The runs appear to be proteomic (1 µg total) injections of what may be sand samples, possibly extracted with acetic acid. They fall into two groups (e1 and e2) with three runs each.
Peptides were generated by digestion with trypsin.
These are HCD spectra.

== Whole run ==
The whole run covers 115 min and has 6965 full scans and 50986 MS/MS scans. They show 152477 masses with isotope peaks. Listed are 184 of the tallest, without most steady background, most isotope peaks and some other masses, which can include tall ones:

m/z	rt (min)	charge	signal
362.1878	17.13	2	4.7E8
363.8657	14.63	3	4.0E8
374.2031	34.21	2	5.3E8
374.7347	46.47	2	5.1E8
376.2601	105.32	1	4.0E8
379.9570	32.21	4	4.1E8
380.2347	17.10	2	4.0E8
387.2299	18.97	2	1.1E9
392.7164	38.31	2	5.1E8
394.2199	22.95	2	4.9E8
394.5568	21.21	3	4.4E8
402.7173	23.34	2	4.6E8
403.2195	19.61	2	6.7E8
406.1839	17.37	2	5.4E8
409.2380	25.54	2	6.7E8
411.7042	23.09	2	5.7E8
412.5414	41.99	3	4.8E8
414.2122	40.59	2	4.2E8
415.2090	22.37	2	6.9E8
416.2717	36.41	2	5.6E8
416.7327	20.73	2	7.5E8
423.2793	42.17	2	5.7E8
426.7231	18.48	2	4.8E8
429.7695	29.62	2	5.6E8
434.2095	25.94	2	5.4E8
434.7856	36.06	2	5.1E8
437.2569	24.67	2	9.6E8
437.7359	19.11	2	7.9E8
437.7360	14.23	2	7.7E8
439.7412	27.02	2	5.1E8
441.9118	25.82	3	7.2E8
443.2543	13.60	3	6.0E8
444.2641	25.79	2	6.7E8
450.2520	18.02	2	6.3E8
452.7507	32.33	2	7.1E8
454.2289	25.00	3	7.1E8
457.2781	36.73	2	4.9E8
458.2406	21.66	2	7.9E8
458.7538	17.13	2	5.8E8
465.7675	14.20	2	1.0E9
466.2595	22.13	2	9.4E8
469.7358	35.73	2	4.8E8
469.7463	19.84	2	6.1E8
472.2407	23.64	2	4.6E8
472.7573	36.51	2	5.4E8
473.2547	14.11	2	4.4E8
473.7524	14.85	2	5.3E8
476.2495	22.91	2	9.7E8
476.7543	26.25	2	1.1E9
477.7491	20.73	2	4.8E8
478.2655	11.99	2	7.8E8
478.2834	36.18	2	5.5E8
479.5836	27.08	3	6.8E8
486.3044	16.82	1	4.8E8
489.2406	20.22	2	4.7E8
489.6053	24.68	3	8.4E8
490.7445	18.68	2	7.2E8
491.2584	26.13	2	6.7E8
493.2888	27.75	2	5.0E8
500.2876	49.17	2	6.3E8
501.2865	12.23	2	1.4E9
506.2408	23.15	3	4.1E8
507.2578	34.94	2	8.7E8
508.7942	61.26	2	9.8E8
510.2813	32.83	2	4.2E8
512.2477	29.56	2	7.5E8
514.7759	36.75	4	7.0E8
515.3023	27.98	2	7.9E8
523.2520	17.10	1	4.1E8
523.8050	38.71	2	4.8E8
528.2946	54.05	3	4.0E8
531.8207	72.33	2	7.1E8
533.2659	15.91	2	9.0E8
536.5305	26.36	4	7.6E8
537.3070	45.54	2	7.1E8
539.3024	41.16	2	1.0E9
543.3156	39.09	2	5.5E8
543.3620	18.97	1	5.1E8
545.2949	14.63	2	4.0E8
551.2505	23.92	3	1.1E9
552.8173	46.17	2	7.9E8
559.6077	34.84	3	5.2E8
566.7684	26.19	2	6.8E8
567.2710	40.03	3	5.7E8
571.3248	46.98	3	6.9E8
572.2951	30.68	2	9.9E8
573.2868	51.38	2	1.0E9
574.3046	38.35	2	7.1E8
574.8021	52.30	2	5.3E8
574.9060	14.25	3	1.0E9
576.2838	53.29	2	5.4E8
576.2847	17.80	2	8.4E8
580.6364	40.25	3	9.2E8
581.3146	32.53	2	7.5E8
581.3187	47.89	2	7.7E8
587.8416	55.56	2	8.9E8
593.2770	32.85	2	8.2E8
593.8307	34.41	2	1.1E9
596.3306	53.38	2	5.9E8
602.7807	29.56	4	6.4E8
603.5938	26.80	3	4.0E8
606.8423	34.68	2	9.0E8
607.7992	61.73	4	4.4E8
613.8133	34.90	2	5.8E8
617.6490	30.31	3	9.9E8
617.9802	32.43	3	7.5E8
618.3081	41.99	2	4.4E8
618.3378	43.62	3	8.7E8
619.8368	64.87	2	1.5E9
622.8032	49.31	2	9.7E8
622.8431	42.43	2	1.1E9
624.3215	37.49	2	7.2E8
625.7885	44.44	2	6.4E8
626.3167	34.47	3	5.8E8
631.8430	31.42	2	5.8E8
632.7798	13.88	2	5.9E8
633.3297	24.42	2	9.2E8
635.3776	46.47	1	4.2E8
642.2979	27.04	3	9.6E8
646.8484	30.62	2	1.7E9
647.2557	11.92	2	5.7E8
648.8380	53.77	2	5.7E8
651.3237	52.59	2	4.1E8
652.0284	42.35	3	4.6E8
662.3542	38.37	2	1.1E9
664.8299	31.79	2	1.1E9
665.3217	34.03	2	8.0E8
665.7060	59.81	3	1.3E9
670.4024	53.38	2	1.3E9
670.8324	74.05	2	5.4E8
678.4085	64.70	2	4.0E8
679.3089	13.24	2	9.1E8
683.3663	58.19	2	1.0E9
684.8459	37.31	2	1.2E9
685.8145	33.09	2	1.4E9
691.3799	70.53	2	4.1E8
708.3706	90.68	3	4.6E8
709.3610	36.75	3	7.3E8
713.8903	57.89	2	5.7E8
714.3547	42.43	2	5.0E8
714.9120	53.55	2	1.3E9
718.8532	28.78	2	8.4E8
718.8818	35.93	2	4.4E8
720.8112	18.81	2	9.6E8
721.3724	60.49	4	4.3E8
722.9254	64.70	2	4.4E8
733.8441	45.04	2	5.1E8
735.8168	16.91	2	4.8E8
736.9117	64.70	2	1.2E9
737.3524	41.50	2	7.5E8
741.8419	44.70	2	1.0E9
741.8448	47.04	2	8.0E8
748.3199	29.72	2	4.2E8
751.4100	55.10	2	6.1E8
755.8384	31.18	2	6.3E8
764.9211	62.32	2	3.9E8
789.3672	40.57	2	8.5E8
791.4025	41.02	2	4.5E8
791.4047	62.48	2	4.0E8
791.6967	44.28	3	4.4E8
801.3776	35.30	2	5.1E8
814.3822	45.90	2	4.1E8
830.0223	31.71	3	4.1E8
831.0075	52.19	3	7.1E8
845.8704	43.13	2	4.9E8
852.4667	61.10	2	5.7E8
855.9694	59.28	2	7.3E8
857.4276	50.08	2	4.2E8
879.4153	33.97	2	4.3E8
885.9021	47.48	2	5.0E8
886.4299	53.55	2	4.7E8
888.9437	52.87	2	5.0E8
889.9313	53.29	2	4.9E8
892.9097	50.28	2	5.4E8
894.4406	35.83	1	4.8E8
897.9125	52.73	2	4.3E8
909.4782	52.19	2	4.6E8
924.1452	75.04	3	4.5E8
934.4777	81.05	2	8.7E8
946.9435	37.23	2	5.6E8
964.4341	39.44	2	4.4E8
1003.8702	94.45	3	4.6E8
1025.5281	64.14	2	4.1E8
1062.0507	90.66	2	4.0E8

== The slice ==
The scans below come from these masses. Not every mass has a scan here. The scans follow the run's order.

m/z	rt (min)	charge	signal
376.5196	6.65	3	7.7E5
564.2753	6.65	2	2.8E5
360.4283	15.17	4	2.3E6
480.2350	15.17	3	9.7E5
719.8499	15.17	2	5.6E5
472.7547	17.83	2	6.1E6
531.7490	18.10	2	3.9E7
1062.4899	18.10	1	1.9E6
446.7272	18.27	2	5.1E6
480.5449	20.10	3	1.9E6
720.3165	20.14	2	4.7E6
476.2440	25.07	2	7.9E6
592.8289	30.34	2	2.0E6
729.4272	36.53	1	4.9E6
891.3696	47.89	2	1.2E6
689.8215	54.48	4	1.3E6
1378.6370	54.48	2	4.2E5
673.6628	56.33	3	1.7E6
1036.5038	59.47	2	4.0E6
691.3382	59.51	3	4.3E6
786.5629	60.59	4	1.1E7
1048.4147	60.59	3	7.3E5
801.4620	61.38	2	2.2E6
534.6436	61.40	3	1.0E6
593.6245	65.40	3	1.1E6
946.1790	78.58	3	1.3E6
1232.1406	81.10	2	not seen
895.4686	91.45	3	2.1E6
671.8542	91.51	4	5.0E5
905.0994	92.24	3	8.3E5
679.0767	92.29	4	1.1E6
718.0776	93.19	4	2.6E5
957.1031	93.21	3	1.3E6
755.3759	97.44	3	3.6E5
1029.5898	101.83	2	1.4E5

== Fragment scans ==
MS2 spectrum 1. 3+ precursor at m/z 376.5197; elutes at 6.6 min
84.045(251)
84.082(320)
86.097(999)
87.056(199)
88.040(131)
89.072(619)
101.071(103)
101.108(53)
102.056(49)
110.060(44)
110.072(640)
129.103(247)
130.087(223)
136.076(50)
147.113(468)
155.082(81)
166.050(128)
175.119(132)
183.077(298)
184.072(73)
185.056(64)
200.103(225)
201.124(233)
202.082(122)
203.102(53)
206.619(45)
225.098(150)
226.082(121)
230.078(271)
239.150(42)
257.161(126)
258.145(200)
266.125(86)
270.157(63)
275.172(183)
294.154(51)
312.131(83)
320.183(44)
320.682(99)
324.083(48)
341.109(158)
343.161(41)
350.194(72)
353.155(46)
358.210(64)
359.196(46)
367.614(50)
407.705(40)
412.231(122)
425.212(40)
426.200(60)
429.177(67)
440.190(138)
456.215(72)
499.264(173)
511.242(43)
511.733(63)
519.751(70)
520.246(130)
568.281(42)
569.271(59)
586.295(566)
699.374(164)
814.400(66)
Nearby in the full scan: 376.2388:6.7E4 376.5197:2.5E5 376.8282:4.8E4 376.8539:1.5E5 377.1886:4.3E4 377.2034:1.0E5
Matches: {"AQNDLSSHQK": 0.99}
Explained peaks:
ion	m/z
y1	147.113
y2	275.172
y3	412.231
y3(2+)	206.619
y4	499.264
y5	586.295
y6	699.374
y6(2+)	350.194
y7	814.400
y7(2+)	407.705
b2	200.103
b4	429.177
y1-H2O	129.103
y1-NH3	130.087
y2-H2O	257.161
y2-NH3	258.145
y5-H2O	568.281
y5-NH3	569.271
y8-NH3(2+)	456.215
y9-H2O(2+)	519.751
y9-NH3(2+)	520.246
b2-NH3	183.077
int LS	201.124
int ND-CO	202.082
int SH	225.098
int ND	230.078
int HQ	266.125
int SSH	312.131
int NDL	343.161
int SHQ	353.155
int LSSH	425.212
int SSHQ	440.190
immonium Q-NH3	84.045
immonium K-NH3	84.082
immonium L/I	86.097
immonium N	87.056
immonium D	88.040
immonium Q	101.071
immonium K	101.108
immonium H	110.072

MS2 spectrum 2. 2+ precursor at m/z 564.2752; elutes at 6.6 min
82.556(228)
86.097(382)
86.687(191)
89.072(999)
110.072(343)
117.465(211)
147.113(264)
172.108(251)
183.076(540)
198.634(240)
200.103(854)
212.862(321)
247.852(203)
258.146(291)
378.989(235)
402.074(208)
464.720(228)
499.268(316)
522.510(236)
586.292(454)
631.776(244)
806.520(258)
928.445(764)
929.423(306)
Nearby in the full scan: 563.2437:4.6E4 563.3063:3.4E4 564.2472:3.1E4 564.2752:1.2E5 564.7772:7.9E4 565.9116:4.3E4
Same neutral mass as scan 1, in a different charge state and at about the same time. Recurring here: scan 1's b2, y1, y4 and y5.
Matches: {"AQNDLSSHQK": 0.90}
Explained peaks:
ion	m/z
y1	147.113
y4	499.268
y5	586.292
y8	928.445
y8(2+)	464.720
b2	200.103
y2-NH3	258.146
b2-NH3	183.076
a2	172.108
immonium L/I	86.097
immonium H	110.072

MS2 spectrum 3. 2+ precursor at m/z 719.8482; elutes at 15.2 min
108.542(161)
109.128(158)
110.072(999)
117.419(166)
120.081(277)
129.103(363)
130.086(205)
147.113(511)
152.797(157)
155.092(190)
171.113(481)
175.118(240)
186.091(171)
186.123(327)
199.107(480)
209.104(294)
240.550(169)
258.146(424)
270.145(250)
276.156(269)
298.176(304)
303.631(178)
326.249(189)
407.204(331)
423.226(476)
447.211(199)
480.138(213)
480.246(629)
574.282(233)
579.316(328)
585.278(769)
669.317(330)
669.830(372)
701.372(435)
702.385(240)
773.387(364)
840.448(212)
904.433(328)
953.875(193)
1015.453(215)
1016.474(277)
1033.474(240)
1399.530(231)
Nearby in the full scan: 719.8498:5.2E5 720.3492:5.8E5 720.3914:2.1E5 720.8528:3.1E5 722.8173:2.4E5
Matches: {"TPAHQMGHVGFEK": 0.99}
Explained peaks:
ion	m/z
y1	147.113
y2	276.156
y3	423.226
y4	480.246
y5	579.316
y7	773.387
y8	904.433
y10(2+)	585.278
y12(2+)	669.317
b2	199.107
b3	270.145
b4	407.204
b10	1016.474
y1-H2O	129.103
y1-NH3	130.086
y2-H2O	258.146
a2	171.113
int AH	209.104
immonium H	110.072
immonium F	120.081

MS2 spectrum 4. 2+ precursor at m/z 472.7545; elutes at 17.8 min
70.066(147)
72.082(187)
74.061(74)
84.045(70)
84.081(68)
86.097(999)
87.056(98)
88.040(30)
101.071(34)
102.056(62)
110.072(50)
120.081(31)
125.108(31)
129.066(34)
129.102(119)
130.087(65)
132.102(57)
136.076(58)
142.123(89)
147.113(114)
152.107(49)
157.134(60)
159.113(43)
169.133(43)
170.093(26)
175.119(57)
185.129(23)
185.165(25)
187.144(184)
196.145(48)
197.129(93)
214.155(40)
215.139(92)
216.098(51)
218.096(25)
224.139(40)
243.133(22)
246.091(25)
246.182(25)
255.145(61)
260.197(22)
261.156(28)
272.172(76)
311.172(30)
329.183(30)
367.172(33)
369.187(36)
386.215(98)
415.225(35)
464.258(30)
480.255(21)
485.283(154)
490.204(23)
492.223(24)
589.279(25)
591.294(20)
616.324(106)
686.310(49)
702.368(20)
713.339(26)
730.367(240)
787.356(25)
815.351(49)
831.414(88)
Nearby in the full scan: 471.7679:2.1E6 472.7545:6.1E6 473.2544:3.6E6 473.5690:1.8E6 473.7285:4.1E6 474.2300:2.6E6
Matches: {"LTNMVNPR": 0.99}
Explained peaks:
ion	m/z
y1	175.119
y2	272.172
y3	386.215
y4	485.283
y5	616.324
y6	730.367
y7	831.414
b2	215.139
b3	329.183
y2-NH3	255.145
y3-NH3	369.187
y6-NH3	713.339
b2-H2O	197.129
b3-H2O	311.172
a2	187.144
int TN	216.098
int NM-CO	218.096
int NM	246.091
immonium P	70.066
immonium V	72.082
immonium T	74.061
immonium L/I	86.097
immonium N	87.056

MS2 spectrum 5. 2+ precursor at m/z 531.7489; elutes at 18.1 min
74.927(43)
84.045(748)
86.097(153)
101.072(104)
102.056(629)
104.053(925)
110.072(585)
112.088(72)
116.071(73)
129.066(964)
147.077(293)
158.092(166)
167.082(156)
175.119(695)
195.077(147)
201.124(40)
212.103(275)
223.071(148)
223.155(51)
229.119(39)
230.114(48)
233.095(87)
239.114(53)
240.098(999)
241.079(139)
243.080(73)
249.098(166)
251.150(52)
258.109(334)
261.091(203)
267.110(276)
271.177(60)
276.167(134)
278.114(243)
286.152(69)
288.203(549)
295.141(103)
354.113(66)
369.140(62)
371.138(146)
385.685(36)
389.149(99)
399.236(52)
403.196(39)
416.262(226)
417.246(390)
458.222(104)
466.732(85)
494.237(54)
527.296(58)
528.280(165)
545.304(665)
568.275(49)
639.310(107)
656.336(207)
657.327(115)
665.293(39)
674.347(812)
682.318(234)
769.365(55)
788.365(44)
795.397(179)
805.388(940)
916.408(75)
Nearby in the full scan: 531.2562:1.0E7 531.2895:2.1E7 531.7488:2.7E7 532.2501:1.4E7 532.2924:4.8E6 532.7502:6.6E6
Matches: {"EQMEQELR": 0.99}
Explained peaks:
ion	m/z
y1	175.119
y2	288.203
y3	417.246
y4	545.304
y5	674.347
y6	805.388
y6(2+)	403.196
b2	258.109
b3	389.149
y1-NH3	158.092
y2-NH3	271.177
y3-H2O	399.236
y4-H2O	527.296
y4-NH3	528.280
y5-H2O	656.336
y5-NH3	657.327
y6-NH3	788.365
y7-H2O(2+)	458.222
b2-H2O	240.098
b2-NH3	241.079
b3-H2O	371.138
a1	102.056
a2	230.114
int ME-CO	233.095
int ME-H2O	243.080
int ME	261.091
immonium E-H2O	84.045
immonium L/I	86.097
immonium Q	101.072
immonium M	104.053
immonium R-NH3	112.088

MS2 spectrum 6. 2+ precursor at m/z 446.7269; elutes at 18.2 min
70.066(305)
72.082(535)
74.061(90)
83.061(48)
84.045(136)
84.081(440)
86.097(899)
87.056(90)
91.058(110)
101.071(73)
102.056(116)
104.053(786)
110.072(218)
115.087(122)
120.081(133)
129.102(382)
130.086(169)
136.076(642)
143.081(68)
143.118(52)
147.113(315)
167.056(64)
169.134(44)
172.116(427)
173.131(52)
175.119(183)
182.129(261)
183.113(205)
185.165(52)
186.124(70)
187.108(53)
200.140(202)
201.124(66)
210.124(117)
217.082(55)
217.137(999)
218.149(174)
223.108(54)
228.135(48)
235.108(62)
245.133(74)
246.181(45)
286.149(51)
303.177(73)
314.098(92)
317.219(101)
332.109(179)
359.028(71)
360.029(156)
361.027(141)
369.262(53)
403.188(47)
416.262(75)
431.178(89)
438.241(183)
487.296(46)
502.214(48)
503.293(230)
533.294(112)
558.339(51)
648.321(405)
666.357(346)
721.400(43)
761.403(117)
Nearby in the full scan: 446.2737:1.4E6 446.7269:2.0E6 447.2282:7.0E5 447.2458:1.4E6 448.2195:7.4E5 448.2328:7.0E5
Matches: {"MIDTDVAK": 0.99}
Explained peaks:
ion	m/z
y1	147.113
y2	218.149
y3	317.219
y5	533.294
y6	648.321
y7	761.403
b2	245.133
y1-H2O	129.102
y1-NH3	130.086
y2-H2O	200.140
y2-NH3	201.124
a2	217.137
int DT	217.082
int DTD-H2O	314.098
int DTD	332.109
int DTDV	431.178
immonium V	72.082
immonium T	74.061
immonium K-NH3	84.081
immonium L/I	86.097
immonium M	104.053

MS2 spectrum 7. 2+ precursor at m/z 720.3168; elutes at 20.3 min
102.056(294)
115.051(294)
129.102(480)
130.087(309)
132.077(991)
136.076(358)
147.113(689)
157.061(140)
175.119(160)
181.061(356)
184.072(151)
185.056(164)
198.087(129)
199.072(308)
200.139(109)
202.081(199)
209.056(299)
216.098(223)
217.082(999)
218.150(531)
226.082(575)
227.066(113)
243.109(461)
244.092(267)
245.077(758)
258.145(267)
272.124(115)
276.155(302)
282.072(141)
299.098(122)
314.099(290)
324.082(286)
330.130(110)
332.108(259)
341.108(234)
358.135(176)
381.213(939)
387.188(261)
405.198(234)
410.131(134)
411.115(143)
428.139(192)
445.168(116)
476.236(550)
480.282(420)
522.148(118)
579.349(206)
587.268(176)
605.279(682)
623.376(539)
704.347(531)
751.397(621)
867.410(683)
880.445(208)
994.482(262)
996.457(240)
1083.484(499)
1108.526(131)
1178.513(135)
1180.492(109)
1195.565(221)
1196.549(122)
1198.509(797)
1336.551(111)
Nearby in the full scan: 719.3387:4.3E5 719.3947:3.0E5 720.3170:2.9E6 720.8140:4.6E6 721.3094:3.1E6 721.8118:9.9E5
Matches: {"DESNNEGDVVYAK": 0.99}
Explained peaks:
ion	m/z
y1	147.113
y2	218.150
y3	381.213
y4	480.282
y5	579.349
y7	751.397
y8	880.445
y9	994.482
y10	1108.526
y11	1195.565
b2	245.077
b3	332.108
y1-H2O	129.102
y1-NH3	130.087
y2-H2O	200.139
b2-H2O	227.066
b3-H2O	314.099
b4-H2O	428.139
a2	217.082
int GDV	272.124
immonium E	102.056
immonium Y	136.076
Likely also present: NQDSEYVEAEEK (2+, m/z 720.81): b2 243.109, y2 276.155, b3 358.135, y3 405.198, b4 445.168, y4 476.236, y5 605.279, y6 704.347, y7 867.410, y8 996.457, y9 1083.484, y10 1198.509

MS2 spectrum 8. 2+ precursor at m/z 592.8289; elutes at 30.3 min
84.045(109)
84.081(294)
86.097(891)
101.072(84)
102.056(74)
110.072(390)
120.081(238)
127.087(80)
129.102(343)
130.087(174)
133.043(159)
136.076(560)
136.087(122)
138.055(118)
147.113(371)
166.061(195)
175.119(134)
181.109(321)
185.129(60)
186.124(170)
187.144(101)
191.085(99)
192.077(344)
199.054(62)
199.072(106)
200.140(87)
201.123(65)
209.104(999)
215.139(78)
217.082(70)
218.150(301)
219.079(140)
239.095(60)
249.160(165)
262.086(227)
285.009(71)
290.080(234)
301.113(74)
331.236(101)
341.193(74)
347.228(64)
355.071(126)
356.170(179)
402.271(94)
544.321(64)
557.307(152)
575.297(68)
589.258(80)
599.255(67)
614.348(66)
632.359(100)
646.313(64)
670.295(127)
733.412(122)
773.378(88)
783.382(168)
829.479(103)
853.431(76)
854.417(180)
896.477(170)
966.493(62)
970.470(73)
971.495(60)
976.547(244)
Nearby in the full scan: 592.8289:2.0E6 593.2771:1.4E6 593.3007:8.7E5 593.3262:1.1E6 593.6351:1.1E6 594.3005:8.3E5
Matches: {"AHFENALAIAK": 0.99}
Explained peaks:
ion	m/z
y1	147.113
y2	218.150
y3	331.236
y4	402.271
y8	829.479
y9	976.547
y10(2+)	557.307
b2	209.104
b3	356.170
b5	599.255
b6	670.295
b7	783.382
b8	854.417
y1-H2O	129.102
y1-NH3	130.087
y2-H2O	200.140
y2-NH3	201.123
a2	181.109
int AL	185.129
immonium E-H2O	84.045
immonium K-NH3	84.081
immonium L/I	86.097
immonium E	102.056
immonium H	110.072
immonium F	120.081

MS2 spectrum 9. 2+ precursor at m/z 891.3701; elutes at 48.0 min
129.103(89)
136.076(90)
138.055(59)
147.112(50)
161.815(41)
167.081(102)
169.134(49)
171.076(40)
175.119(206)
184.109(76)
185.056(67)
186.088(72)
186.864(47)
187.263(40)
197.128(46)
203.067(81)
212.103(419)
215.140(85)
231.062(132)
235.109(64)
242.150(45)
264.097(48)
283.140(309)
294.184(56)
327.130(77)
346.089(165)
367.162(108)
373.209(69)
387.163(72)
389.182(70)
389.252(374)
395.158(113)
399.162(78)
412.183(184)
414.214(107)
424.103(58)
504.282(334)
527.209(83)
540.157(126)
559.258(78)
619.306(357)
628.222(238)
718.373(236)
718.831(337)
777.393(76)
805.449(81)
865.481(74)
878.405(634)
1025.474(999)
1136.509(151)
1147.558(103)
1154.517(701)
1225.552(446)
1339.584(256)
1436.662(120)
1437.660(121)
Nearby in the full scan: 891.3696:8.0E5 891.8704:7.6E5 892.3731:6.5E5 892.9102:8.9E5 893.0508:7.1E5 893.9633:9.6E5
Matches: {"DDDPNAEFC[Carbamidomethyl]VDDTLR": 0.99}
Explained peaks:
ion	m/z
y1	175.119
y3	389.252
y4	504.282
y5	619.306
y6	718.373
y7	878.405
y8	1025.474
y9	1154.517
y10	1225.552
y11	1339.584
y12	1436.662
y12(2+)	718.831
b2	231.062
b3	346.089
b6	628.222
y9-H2O	1136.509
b5-NH3	540.157
a2	203.067
int PN-CO	184.109
int NA	186.088
int TL-H2O	197.128
int PN	212.103
int TL	215.140
int PNA	283.140
int DPN	327.130
int PNAE	412.183
y12+i	1437.660

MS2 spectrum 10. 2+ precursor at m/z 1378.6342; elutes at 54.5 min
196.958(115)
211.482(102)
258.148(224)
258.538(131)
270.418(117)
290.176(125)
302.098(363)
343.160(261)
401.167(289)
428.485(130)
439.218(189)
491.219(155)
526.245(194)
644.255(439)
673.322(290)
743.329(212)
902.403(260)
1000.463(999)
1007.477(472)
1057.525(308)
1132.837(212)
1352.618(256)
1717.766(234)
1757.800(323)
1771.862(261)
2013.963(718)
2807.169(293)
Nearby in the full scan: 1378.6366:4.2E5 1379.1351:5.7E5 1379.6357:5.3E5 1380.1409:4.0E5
Matches: {"ADDVQDVPLSHEVTSYPTEFSYEK": 0.90}
Explained peaks:
ion	m/z
y3	439.218
y4	526.245
y5	673.322
y8	1000.463
y15(2+)	902.403
y17	2013.963
y17(2+)	1007.477
b3	302.098
b4	401.167
b6	644.255
b7	743.329
y2-H2O	258.148
int DVQ	343.160

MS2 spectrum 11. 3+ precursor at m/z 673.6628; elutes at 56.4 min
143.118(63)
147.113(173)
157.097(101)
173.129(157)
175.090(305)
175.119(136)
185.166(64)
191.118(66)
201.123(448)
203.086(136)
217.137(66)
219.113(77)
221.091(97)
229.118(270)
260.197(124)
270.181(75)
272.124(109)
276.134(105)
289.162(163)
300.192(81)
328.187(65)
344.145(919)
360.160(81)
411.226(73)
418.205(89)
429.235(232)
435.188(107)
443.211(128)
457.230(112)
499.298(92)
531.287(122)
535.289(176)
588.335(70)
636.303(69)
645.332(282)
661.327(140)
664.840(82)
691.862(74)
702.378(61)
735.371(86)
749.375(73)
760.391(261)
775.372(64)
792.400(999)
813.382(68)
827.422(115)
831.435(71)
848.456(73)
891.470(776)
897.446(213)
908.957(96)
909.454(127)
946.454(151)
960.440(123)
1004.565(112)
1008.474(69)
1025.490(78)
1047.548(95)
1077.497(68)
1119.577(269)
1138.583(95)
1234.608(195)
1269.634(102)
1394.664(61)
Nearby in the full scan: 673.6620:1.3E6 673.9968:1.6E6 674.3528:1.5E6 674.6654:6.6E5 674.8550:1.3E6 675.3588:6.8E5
Matches: {"AMYGVDIMLQHGDNDVIK": 0.99}
Explained peaks:
ion	m/z
y1	147.113
y2	260.197
y5	588.335
y7	760.391
y8	897.446
y9	1025.490
y10	1138.583
y11	1269.634
y12(2+)	691.862
y13(2+)	749.375
y15(2+)	827.422
y16(2+)	908.957
b2	203.086
y9-NH3	1008.474
a2	175.090
y16(2+)+i	909.454
Likely also present: IDDIVFNLENR (2+, m/z 674.35): y1 175.119, b2 229.118, y2 289.162, b3 344.145, y3 418.205, b4 457.230, y4 531.287, y5 645.332, y6 792.400, y7 891.470, y9 1119.577, y10 1234.608

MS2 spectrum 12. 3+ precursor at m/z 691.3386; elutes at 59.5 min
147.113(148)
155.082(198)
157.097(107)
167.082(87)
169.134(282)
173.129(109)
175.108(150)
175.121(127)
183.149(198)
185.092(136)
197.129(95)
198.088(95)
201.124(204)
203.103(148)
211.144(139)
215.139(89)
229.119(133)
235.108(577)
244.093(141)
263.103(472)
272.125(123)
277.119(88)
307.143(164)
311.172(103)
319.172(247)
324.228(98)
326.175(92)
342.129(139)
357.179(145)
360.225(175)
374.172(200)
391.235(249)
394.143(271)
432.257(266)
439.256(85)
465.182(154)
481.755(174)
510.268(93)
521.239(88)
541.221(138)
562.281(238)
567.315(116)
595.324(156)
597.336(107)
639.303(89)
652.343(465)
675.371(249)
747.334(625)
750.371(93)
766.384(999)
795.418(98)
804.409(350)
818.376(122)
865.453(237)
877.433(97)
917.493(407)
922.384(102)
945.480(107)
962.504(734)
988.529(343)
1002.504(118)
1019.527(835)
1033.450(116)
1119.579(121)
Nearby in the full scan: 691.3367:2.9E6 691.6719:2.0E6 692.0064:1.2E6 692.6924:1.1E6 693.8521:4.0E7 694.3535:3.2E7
Matches: {"TTADSTFESLGPVNGYLSGR": 0.99}
Explained peaks:
ion	m/z
y1	175.121
y3	319.172
y4	432.257
y5	595.324
y6	652.343
y7	766.384
y8	865.453
y9	962.504
y9(2+)	481.755
y10	1019.527
y10(2+)	510.268
b2	203.103
y9-NH3	945.480
y10-NH3	1002.504
b2-H2O	185.092
b9-H2O	922.384
a2	175.108
int PVN	311.172

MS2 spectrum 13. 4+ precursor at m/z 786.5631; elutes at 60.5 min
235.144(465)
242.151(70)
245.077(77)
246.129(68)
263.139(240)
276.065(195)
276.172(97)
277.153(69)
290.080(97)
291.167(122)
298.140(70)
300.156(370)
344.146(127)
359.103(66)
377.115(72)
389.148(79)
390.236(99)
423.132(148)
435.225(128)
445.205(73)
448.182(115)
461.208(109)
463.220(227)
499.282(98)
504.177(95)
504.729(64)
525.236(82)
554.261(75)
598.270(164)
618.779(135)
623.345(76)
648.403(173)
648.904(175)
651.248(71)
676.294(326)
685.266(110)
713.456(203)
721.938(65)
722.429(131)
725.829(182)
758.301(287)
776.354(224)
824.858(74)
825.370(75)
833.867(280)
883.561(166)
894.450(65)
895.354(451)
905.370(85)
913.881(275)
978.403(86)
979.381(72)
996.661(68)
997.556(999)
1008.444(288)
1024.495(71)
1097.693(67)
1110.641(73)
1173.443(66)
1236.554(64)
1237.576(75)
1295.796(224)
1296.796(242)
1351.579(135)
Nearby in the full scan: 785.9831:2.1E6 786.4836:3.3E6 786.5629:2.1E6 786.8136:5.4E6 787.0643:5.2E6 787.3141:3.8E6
Matches: {"YVFDC[Carbamidomethyl]LDDC[Carbamidomethyl]EC[Carbamidomethyl]DTVDEVIHC[Carbamidomethyl]HNGDR": 0.99}
Explained peaks:
ion	m/z
y4	461.208
y5	598.270
y6	758.301
y7	895.354
y7(2+)	448.182
y8	1008.444
y8(2+)	504.729
y9(2+)	554.261
y10	1236.554
y10(2+)	618.779
y11	1351.579
y11(2+)	676.294
y12(2+)	725.829
y13(2+)	776.354
y14(2+)	833.867
y15(2+)	913.881
y16(2+)	978.403
y19(2+)	1173.443
b2	263.139
b4	525.236
b5	685.266
y14-H2O(2+)	824.858
y15-NH3(2+)	905.370
a2	235.144
int DE	245.077
int DC[Carbamidomethyl]	276.065
int C[Carbamidomethyl]E	290.080
int LDD	344.146
int C[Carbamidomethyl]DT-H2O	359.103
int C[Carbamidomethyl]DT	377.115
int DC[Carbamidomethyl]L	389.148
int FDC[Carbamidomethyl]	423.132
int DC[Carbamidomethyl]LD	504.177

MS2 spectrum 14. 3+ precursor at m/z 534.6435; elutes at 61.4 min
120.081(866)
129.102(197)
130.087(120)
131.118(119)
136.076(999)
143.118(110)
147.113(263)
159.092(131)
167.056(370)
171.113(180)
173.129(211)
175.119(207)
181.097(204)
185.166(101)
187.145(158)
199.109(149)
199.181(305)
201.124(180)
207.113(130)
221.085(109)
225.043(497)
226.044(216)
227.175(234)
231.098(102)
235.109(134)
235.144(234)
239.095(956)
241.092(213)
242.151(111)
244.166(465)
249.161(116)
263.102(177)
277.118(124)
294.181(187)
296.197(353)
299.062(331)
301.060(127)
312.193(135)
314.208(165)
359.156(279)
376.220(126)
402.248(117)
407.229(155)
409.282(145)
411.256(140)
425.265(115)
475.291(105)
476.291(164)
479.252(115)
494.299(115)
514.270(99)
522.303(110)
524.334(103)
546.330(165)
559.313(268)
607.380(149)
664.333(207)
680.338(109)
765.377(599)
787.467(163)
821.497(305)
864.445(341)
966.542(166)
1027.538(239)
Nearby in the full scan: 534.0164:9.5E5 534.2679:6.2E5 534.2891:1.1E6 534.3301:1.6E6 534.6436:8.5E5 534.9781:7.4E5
Matches: {"ILSIPTIVTEQYPK": 0.99}
Explained peaks:
ion	m/z
y1	147.113
y2	244.166
y3	407.229
y5	664.333
y6	765.377
y7	864.445
b2	227.175
b3	314.208
y1-H2O	129.102
y1-NH3	130.087
b3-H2O	296.197
b4-H2O	409.282
b6-H2O	607.380
a2	199.181
int IPT-H2O	294.181
int IPT	312.193
int TEQ	359.156
immonium Y	136.076
Likely also present: VYLGSFWDHPLHYDLNR (4+, m/z 533.77): y1 175.119, b3 376.220, y3 402.248, y5 680.338, y8 1027.538

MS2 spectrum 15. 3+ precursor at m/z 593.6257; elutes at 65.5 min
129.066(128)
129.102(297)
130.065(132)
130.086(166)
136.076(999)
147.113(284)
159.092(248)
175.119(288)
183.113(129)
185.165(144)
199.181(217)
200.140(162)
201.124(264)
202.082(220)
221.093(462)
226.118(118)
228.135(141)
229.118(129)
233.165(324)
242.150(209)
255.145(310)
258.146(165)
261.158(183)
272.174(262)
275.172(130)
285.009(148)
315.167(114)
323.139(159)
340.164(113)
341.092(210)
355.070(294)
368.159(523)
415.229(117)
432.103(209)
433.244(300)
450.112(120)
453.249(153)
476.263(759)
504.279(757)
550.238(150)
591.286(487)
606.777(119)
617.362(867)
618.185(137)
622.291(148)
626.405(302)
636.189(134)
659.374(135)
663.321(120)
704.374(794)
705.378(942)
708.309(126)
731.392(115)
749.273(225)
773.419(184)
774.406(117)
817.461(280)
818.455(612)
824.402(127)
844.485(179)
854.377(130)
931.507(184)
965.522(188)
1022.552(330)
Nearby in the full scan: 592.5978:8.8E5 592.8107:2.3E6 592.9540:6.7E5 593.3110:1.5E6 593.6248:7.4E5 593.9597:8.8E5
Matches: {"EC[Carbamidomethyl]C[Carbamidomethyl]WLVSNIIAGTQK": 0.99}
Explained peaks:
ion	m/z
y1	147.113
y2	275.172
y4	433.244
y5	504.279
y6	617.362
y8	844.485
b3	450.112
b4	636.189
b5	749.273
y1-H2O	129.102
y1-NH3	130.086
y2-NH3	258.146
y4-H2O	415.229
b3-H2O	432.103
b4-H2O	618.185
int IAG	242.150
int SNI	315.167
immonium W	159.092
Likely also present: YGFILDGFPR (2+, m/z 592.81): y1 175.119, b2 221.093, y2 272.174, b3 368.159, y4 476.263, y5 591.286, y6 704.374, y7 817.461

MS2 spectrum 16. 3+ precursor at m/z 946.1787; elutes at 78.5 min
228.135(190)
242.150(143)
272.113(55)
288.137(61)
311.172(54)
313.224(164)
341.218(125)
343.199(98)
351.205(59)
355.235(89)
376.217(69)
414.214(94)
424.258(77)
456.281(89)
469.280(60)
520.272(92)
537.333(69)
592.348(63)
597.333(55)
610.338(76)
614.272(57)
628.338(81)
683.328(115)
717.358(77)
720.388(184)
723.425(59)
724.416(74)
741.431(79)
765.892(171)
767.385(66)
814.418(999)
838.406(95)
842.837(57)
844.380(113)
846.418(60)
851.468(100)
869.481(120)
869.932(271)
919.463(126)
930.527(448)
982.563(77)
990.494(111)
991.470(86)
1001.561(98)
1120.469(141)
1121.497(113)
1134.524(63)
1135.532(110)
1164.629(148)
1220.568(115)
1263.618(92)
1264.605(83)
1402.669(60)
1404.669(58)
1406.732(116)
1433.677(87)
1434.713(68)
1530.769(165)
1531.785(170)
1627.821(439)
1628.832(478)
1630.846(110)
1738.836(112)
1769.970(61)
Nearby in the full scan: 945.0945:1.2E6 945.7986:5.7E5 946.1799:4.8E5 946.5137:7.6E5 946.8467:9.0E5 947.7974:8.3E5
Matches: {"LGGIWTLQLVQPPGLC[Carbamidomethyl]LAHVYSTGGAK": 0.99}
Explained peaks:
ion	m/z
y6	520.272
y7	683.328
y9	919.463
y10	990.494
y12	1263.618
y14(2+)	717.358
y15	1530.769
y15(2+)	765.892
y16	1627.821
y16(2+)	814.418
b3	228.135
b4	341.218
b6	628.338
b7	741.431
b8	869.481
b9	982.563
y17-NH3	1738.836
y17-NH3(2+)	869.932
b6-H2O	610.338
b7-H2O	723.425
b8-H2O	851.468
a4	313.224
int LQ	242.150
int TLQ	343.199
int LQL	355.235
int GGIW	414.214
int TLQL	456.281
y15+i	1531.785
y16+i	1628.832

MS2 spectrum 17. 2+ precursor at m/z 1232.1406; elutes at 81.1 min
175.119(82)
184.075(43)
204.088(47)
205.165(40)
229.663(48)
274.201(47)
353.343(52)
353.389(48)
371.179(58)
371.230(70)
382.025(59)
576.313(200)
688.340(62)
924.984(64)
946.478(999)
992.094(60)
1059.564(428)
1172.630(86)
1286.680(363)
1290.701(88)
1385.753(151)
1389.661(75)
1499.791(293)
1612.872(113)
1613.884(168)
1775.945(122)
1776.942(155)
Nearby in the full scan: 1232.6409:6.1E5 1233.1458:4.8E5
Matches: {"VMSALGEYLNVNILPC[Carbamidomethyl]IGGTSVR": 0.90}
Explained peaks:
ion	m/z
y1	175.119
y6	576.313
y9	946.478
y10	1059.564
y11	1172.630
y12	1286.680
y13	1385.753
y14	1499.791
y15	1612.872
y16	1775.945
b7	688.340
b4-H2O	371.179
y15+i	1613.884
y16+i	1776.942

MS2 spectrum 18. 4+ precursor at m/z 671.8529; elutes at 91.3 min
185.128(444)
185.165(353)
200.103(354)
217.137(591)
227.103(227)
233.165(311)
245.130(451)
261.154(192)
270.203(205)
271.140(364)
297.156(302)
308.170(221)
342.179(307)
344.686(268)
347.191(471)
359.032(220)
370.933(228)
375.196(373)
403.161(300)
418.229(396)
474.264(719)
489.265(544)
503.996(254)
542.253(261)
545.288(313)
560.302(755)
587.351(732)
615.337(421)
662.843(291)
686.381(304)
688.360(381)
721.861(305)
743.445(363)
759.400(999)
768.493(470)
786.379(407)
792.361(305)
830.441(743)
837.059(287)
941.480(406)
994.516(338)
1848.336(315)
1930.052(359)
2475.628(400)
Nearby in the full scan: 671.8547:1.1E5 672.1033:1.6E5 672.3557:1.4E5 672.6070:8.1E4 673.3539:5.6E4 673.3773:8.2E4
Matches: {"LMAWLAPFQNEAVLAAQAAQAAAAEK": 0.90}
Explained peaks:
ion	m/z
y3	347.191
y4	418.229
y5	489.265
y6	560.302
y7	688.360
y7(2+)	344.686
y8	759.400
y9	830.441
b2	245.130
b5	615.337
b6	686.381
y10-NH3	941.480
a2	217.137
int AAQ	271.140
int AAQA	342.179

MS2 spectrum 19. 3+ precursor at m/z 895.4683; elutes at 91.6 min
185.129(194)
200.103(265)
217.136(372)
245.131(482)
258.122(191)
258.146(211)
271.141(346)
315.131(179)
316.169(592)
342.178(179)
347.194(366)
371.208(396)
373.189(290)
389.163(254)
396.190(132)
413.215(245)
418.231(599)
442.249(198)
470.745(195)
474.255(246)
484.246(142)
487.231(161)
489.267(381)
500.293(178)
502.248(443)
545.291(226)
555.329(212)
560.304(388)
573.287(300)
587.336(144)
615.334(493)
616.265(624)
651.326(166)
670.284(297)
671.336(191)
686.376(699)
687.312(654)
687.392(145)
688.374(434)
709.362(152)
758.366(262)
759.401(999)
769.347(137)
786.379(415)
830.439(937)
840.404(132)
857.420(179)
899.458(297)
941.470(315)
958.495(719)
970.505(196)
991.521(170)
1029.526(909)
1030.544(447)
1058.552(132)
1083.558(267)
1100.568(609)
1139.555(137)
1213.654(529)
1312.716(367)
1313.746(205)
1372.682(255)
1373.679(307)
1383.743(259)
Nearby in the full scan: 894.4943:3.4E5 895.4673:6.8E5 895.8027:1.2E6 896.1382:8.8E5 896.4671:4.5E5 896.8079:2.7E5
Same neutral mass as scan 18, at another charge and at about the same time. Shared peaks include scan 18's b5, b6, y3, y4, y5, y6, y8 and y9.
Matches: {"LMAWLAPFQNEAVLAAQAAQAAAAEK": 0.99}
Explained peaks:
ion	m/z
y3	347.194
y4	418.231
y5	489.267
y6	560.304
y8	759.401
y9	830.439
y10	958.495
y11	1029.526
y12	1100.568
y13	1213.654
y14	1312.716
y15	1383.743
b2	245.131
b3	316.169
b4	502.248
b5	615.334
b6	686.376
b9	1058.552
b12	1372.682
y2-H2O	258.146
y7-NH3	671.336
y10-NH3	941.470
y10-H2O(2+)	470.745
y12-NH3	1083.558
a2	217.136
a4	474.255
a5	587.336
int LA	185.129
int AQ	200.103
int AW	258.122
int AAQ	271.141
int NEA	315.131
int AAQA	342.178
int AWL	371.208
int PFQ	373.189
int MAW	389.163
int AWLA	442.249
int PFQN	487.231
int PFQNEA	687.312
b12+i	1373.679

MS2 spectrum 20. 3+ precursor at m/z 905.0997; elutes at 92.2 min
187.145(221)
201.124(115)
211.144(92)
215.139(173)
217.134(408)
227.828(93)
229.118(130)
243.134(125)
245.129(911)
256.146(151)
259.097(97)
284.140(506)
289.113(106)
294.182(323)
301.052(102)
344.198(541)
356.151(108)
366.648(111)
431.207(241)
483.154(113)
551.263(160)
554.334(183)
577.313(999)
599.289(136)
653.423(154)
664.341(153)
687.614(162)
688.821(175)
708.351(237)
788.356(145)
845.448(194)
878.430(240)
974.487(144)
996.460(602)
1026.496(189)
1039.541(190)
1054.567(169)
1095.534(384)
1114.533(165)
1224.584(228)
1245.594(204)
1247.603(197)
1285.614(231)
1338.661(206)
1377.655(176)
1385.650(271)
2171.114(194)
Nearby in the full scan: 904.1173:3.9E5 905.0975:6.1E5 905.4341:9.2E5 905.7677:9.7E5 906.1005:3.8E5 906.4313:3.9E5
Matches: {"PFVPISGFNGDNMLEVSSNMPWFK": 0.90}
Explained peaks:
ion	m/z
y2	294.182
y4	577.313
y5	708.351
y8	996.460
y9	1095.534
y10	1224.584
b2	245.129
b3	344.198
b5	554.334
b8	845.448
b12	1245.594
b11-NH3	1114.533
a2	217.134
int IS	201.124
int PI	211.144
int LE-CO	215.139
int EV	229.118
int LE	243.134
int PW-CO	256.146
int PW	284.140
int SSN	289.113
int PWF	431.207

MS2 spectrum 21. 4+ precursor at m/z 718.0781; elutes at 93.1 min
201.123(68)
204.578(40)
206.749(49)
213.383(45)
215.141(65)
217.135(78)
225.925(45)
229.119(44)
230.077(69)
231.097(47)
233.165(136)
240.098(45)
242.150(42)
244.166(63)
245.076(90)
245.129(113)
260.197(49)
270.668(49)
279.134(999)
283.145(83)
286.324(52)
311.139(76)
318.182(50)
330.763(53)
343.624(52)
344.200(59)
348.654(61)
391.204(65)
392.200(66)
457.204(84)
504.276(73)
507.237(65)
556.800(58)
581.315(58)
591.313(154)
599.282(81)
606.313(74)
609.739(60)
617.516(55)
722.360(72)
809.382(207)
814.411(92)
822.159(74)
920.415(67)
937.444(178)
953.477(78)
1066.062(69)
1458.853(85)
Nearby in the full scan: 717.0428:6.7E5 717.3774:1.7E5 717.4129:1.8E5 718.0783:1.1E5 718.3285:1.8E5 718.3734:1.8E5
Matches: {"NDNLIHFVC[Carbamidomethyl]MTTEDEIQSMSESLR": 0.90}
Explained peaks:
ion	m/z
y4	504.276
y5	591.313
y6	722.360
y7	809.382
y8	937.444
b2	230.077
b4	457.204
b8	953.477
y8-NH3	920.415

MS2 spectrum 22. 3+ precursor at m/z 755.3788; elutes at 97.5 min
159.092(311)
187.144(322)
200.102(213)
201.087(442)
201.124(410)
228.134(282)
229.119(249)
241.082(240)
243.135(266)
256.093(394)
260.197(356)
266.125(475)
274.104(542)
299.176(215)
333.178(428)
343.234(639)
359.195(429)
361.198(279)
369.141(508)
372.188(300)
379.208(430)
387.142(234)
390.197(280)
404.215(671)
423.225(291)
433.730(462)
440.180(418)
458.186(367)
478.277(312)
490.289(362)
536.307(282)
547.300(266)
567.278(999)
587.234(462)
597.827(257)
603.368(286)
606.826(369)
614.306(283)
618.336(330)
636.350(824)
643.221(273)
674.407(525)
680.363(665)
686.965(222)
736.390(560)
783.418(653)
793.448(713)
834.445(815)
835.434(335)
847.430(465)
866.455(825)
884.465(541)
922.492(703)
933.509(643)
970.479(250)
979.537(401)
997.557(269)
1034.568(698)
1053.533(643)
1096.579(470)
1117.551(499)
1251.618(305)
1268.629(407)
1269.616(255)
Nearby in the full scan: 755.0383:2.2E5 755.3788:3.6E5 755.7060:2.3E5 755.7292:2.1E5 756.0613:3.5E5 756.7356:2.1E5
Matches: {"ASDIVDSFNAFYVC[Carbamidomethyl]ALTELK picked at isotope +1": 0.85}
Explained peaks:
ion	m/z
y2	260.197
y4	490.289
y5	603.368
y6	674.407
y7	834.445
y8	933.509
y9	1096.579
b3	274.104
b3-H2O	256.093

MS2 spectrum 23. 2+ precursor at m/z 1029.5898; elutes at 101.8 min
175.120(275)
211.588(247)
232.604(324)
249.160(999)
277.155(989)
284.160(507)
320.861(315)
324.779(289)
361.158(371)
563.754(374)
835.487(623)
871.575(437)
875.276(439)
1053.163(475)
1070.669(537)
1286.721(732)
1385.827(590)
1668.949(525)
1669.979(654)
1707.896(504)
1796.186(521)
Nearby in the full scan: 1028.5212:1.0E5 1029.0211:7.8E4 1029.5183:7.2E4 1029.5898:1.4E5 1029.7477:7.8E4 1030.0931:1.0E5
Matches: {"IYIPSVVTDGAASLINAIIK": 0.90}
Explained peaks:
ion	m/z
y8	871.575
y11	1070.669
y13	1286.721
y14	1385.827
y17	1668.949
b2	277.155
a2	249.160
int PSV	284.160

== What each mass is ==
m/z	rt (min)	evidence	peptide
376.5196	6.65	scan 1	AQNDLSSHQK
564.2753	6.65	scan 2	AQNDLSSHQK
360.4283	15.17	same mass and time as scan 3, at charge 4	TPAHQMGHVGFEK
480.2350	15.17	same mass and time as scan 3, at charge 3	TPAHQMGHVGFEK
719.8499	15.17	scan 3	TPAHQMGHVGFEK
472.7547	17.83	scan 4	LTNMVNPR
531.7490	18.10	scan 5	EQMEQELR
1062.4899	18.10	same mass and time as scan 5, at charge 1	EQMEQELR
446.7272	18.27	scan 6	MIDTDVAK
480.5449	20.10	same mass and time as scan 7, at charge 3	DESNNEGDVVYAK
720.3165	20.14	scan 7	DESNNEGDVVYAK
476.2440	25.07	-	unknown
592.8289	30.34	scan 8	AHFENALAIAK
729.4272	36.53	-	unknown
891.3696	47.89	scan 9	DDDPNAEFC[Carbamidomethyl]VDDTLR
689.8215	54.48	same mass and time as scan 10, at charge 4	ADDVQDVPLSHEVTSYPTEFSYEK
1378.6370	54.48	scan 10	ADDVQDVPLSHEVTSYPTEFSYEK
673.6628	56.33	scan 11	AMYGVDIMLQHGDNDVIK
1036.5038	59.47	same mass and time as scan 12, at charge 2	TTADSTFESLGPVNGYLSGR
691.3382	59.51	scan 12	TTADSTFESLGPVNGYLSGR
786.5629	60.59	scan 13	YVFDC[Carbamidomethyl]LDDC[Carbamidomethyl]EC[Carbamidomethyl]DTVDEVIHC[Carbamidomethyl]HNGDR
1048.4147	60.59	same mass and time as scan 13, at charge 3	YVFDC[Carbamidomethyl]LDDC[Carbamidomethyl]EC[Carbamidomethyl]DTVDEVIHC[Carbamidomethyl]HNGDR
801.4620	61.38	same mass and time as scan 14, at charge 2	ILSIPTIVTEQYPK
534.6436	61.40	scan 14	ILSIPTIVTEQYPK
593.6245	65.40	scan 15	EC[Carbamidomethyl]C[Carbamidomethyl]WLVSNIIAGTQK
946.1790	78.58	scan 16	LGGIWTLQLVQPPGLC[Carbamidomethyl]LAHVYSTGGAK
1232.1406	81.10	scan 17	VMSALGEYLNVNILPC[Carbamidomethyl]IGGTSVR
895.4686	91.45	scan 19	LMAWLAPFQNEAVLAAQAAQAAAAEK
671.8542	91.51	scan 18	LMAWLAPFQNEAVLAAQAAQAAAAEK
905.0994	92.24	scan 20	PFVPISGFNGDNMLEVSSNMPWFK
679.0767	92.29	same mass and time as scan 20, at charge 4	PFVPISGFNGDNMLEVSSNMPWFK
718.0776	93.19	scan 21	NDNLIHFVC[Carbamidomethyl]MTTEDEIQSMSESLR
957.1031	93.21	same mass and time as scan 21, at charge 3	NDNLIHFVC[Carbamidomethyl]MTTEDEIQSMSESLR
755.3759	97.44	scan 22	ASDIVDSFNAFYVC[Carbamidomethyl]ALTELK picked at isotope +1
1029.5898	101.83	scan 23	IYIPSVVTDGAASLINAIIK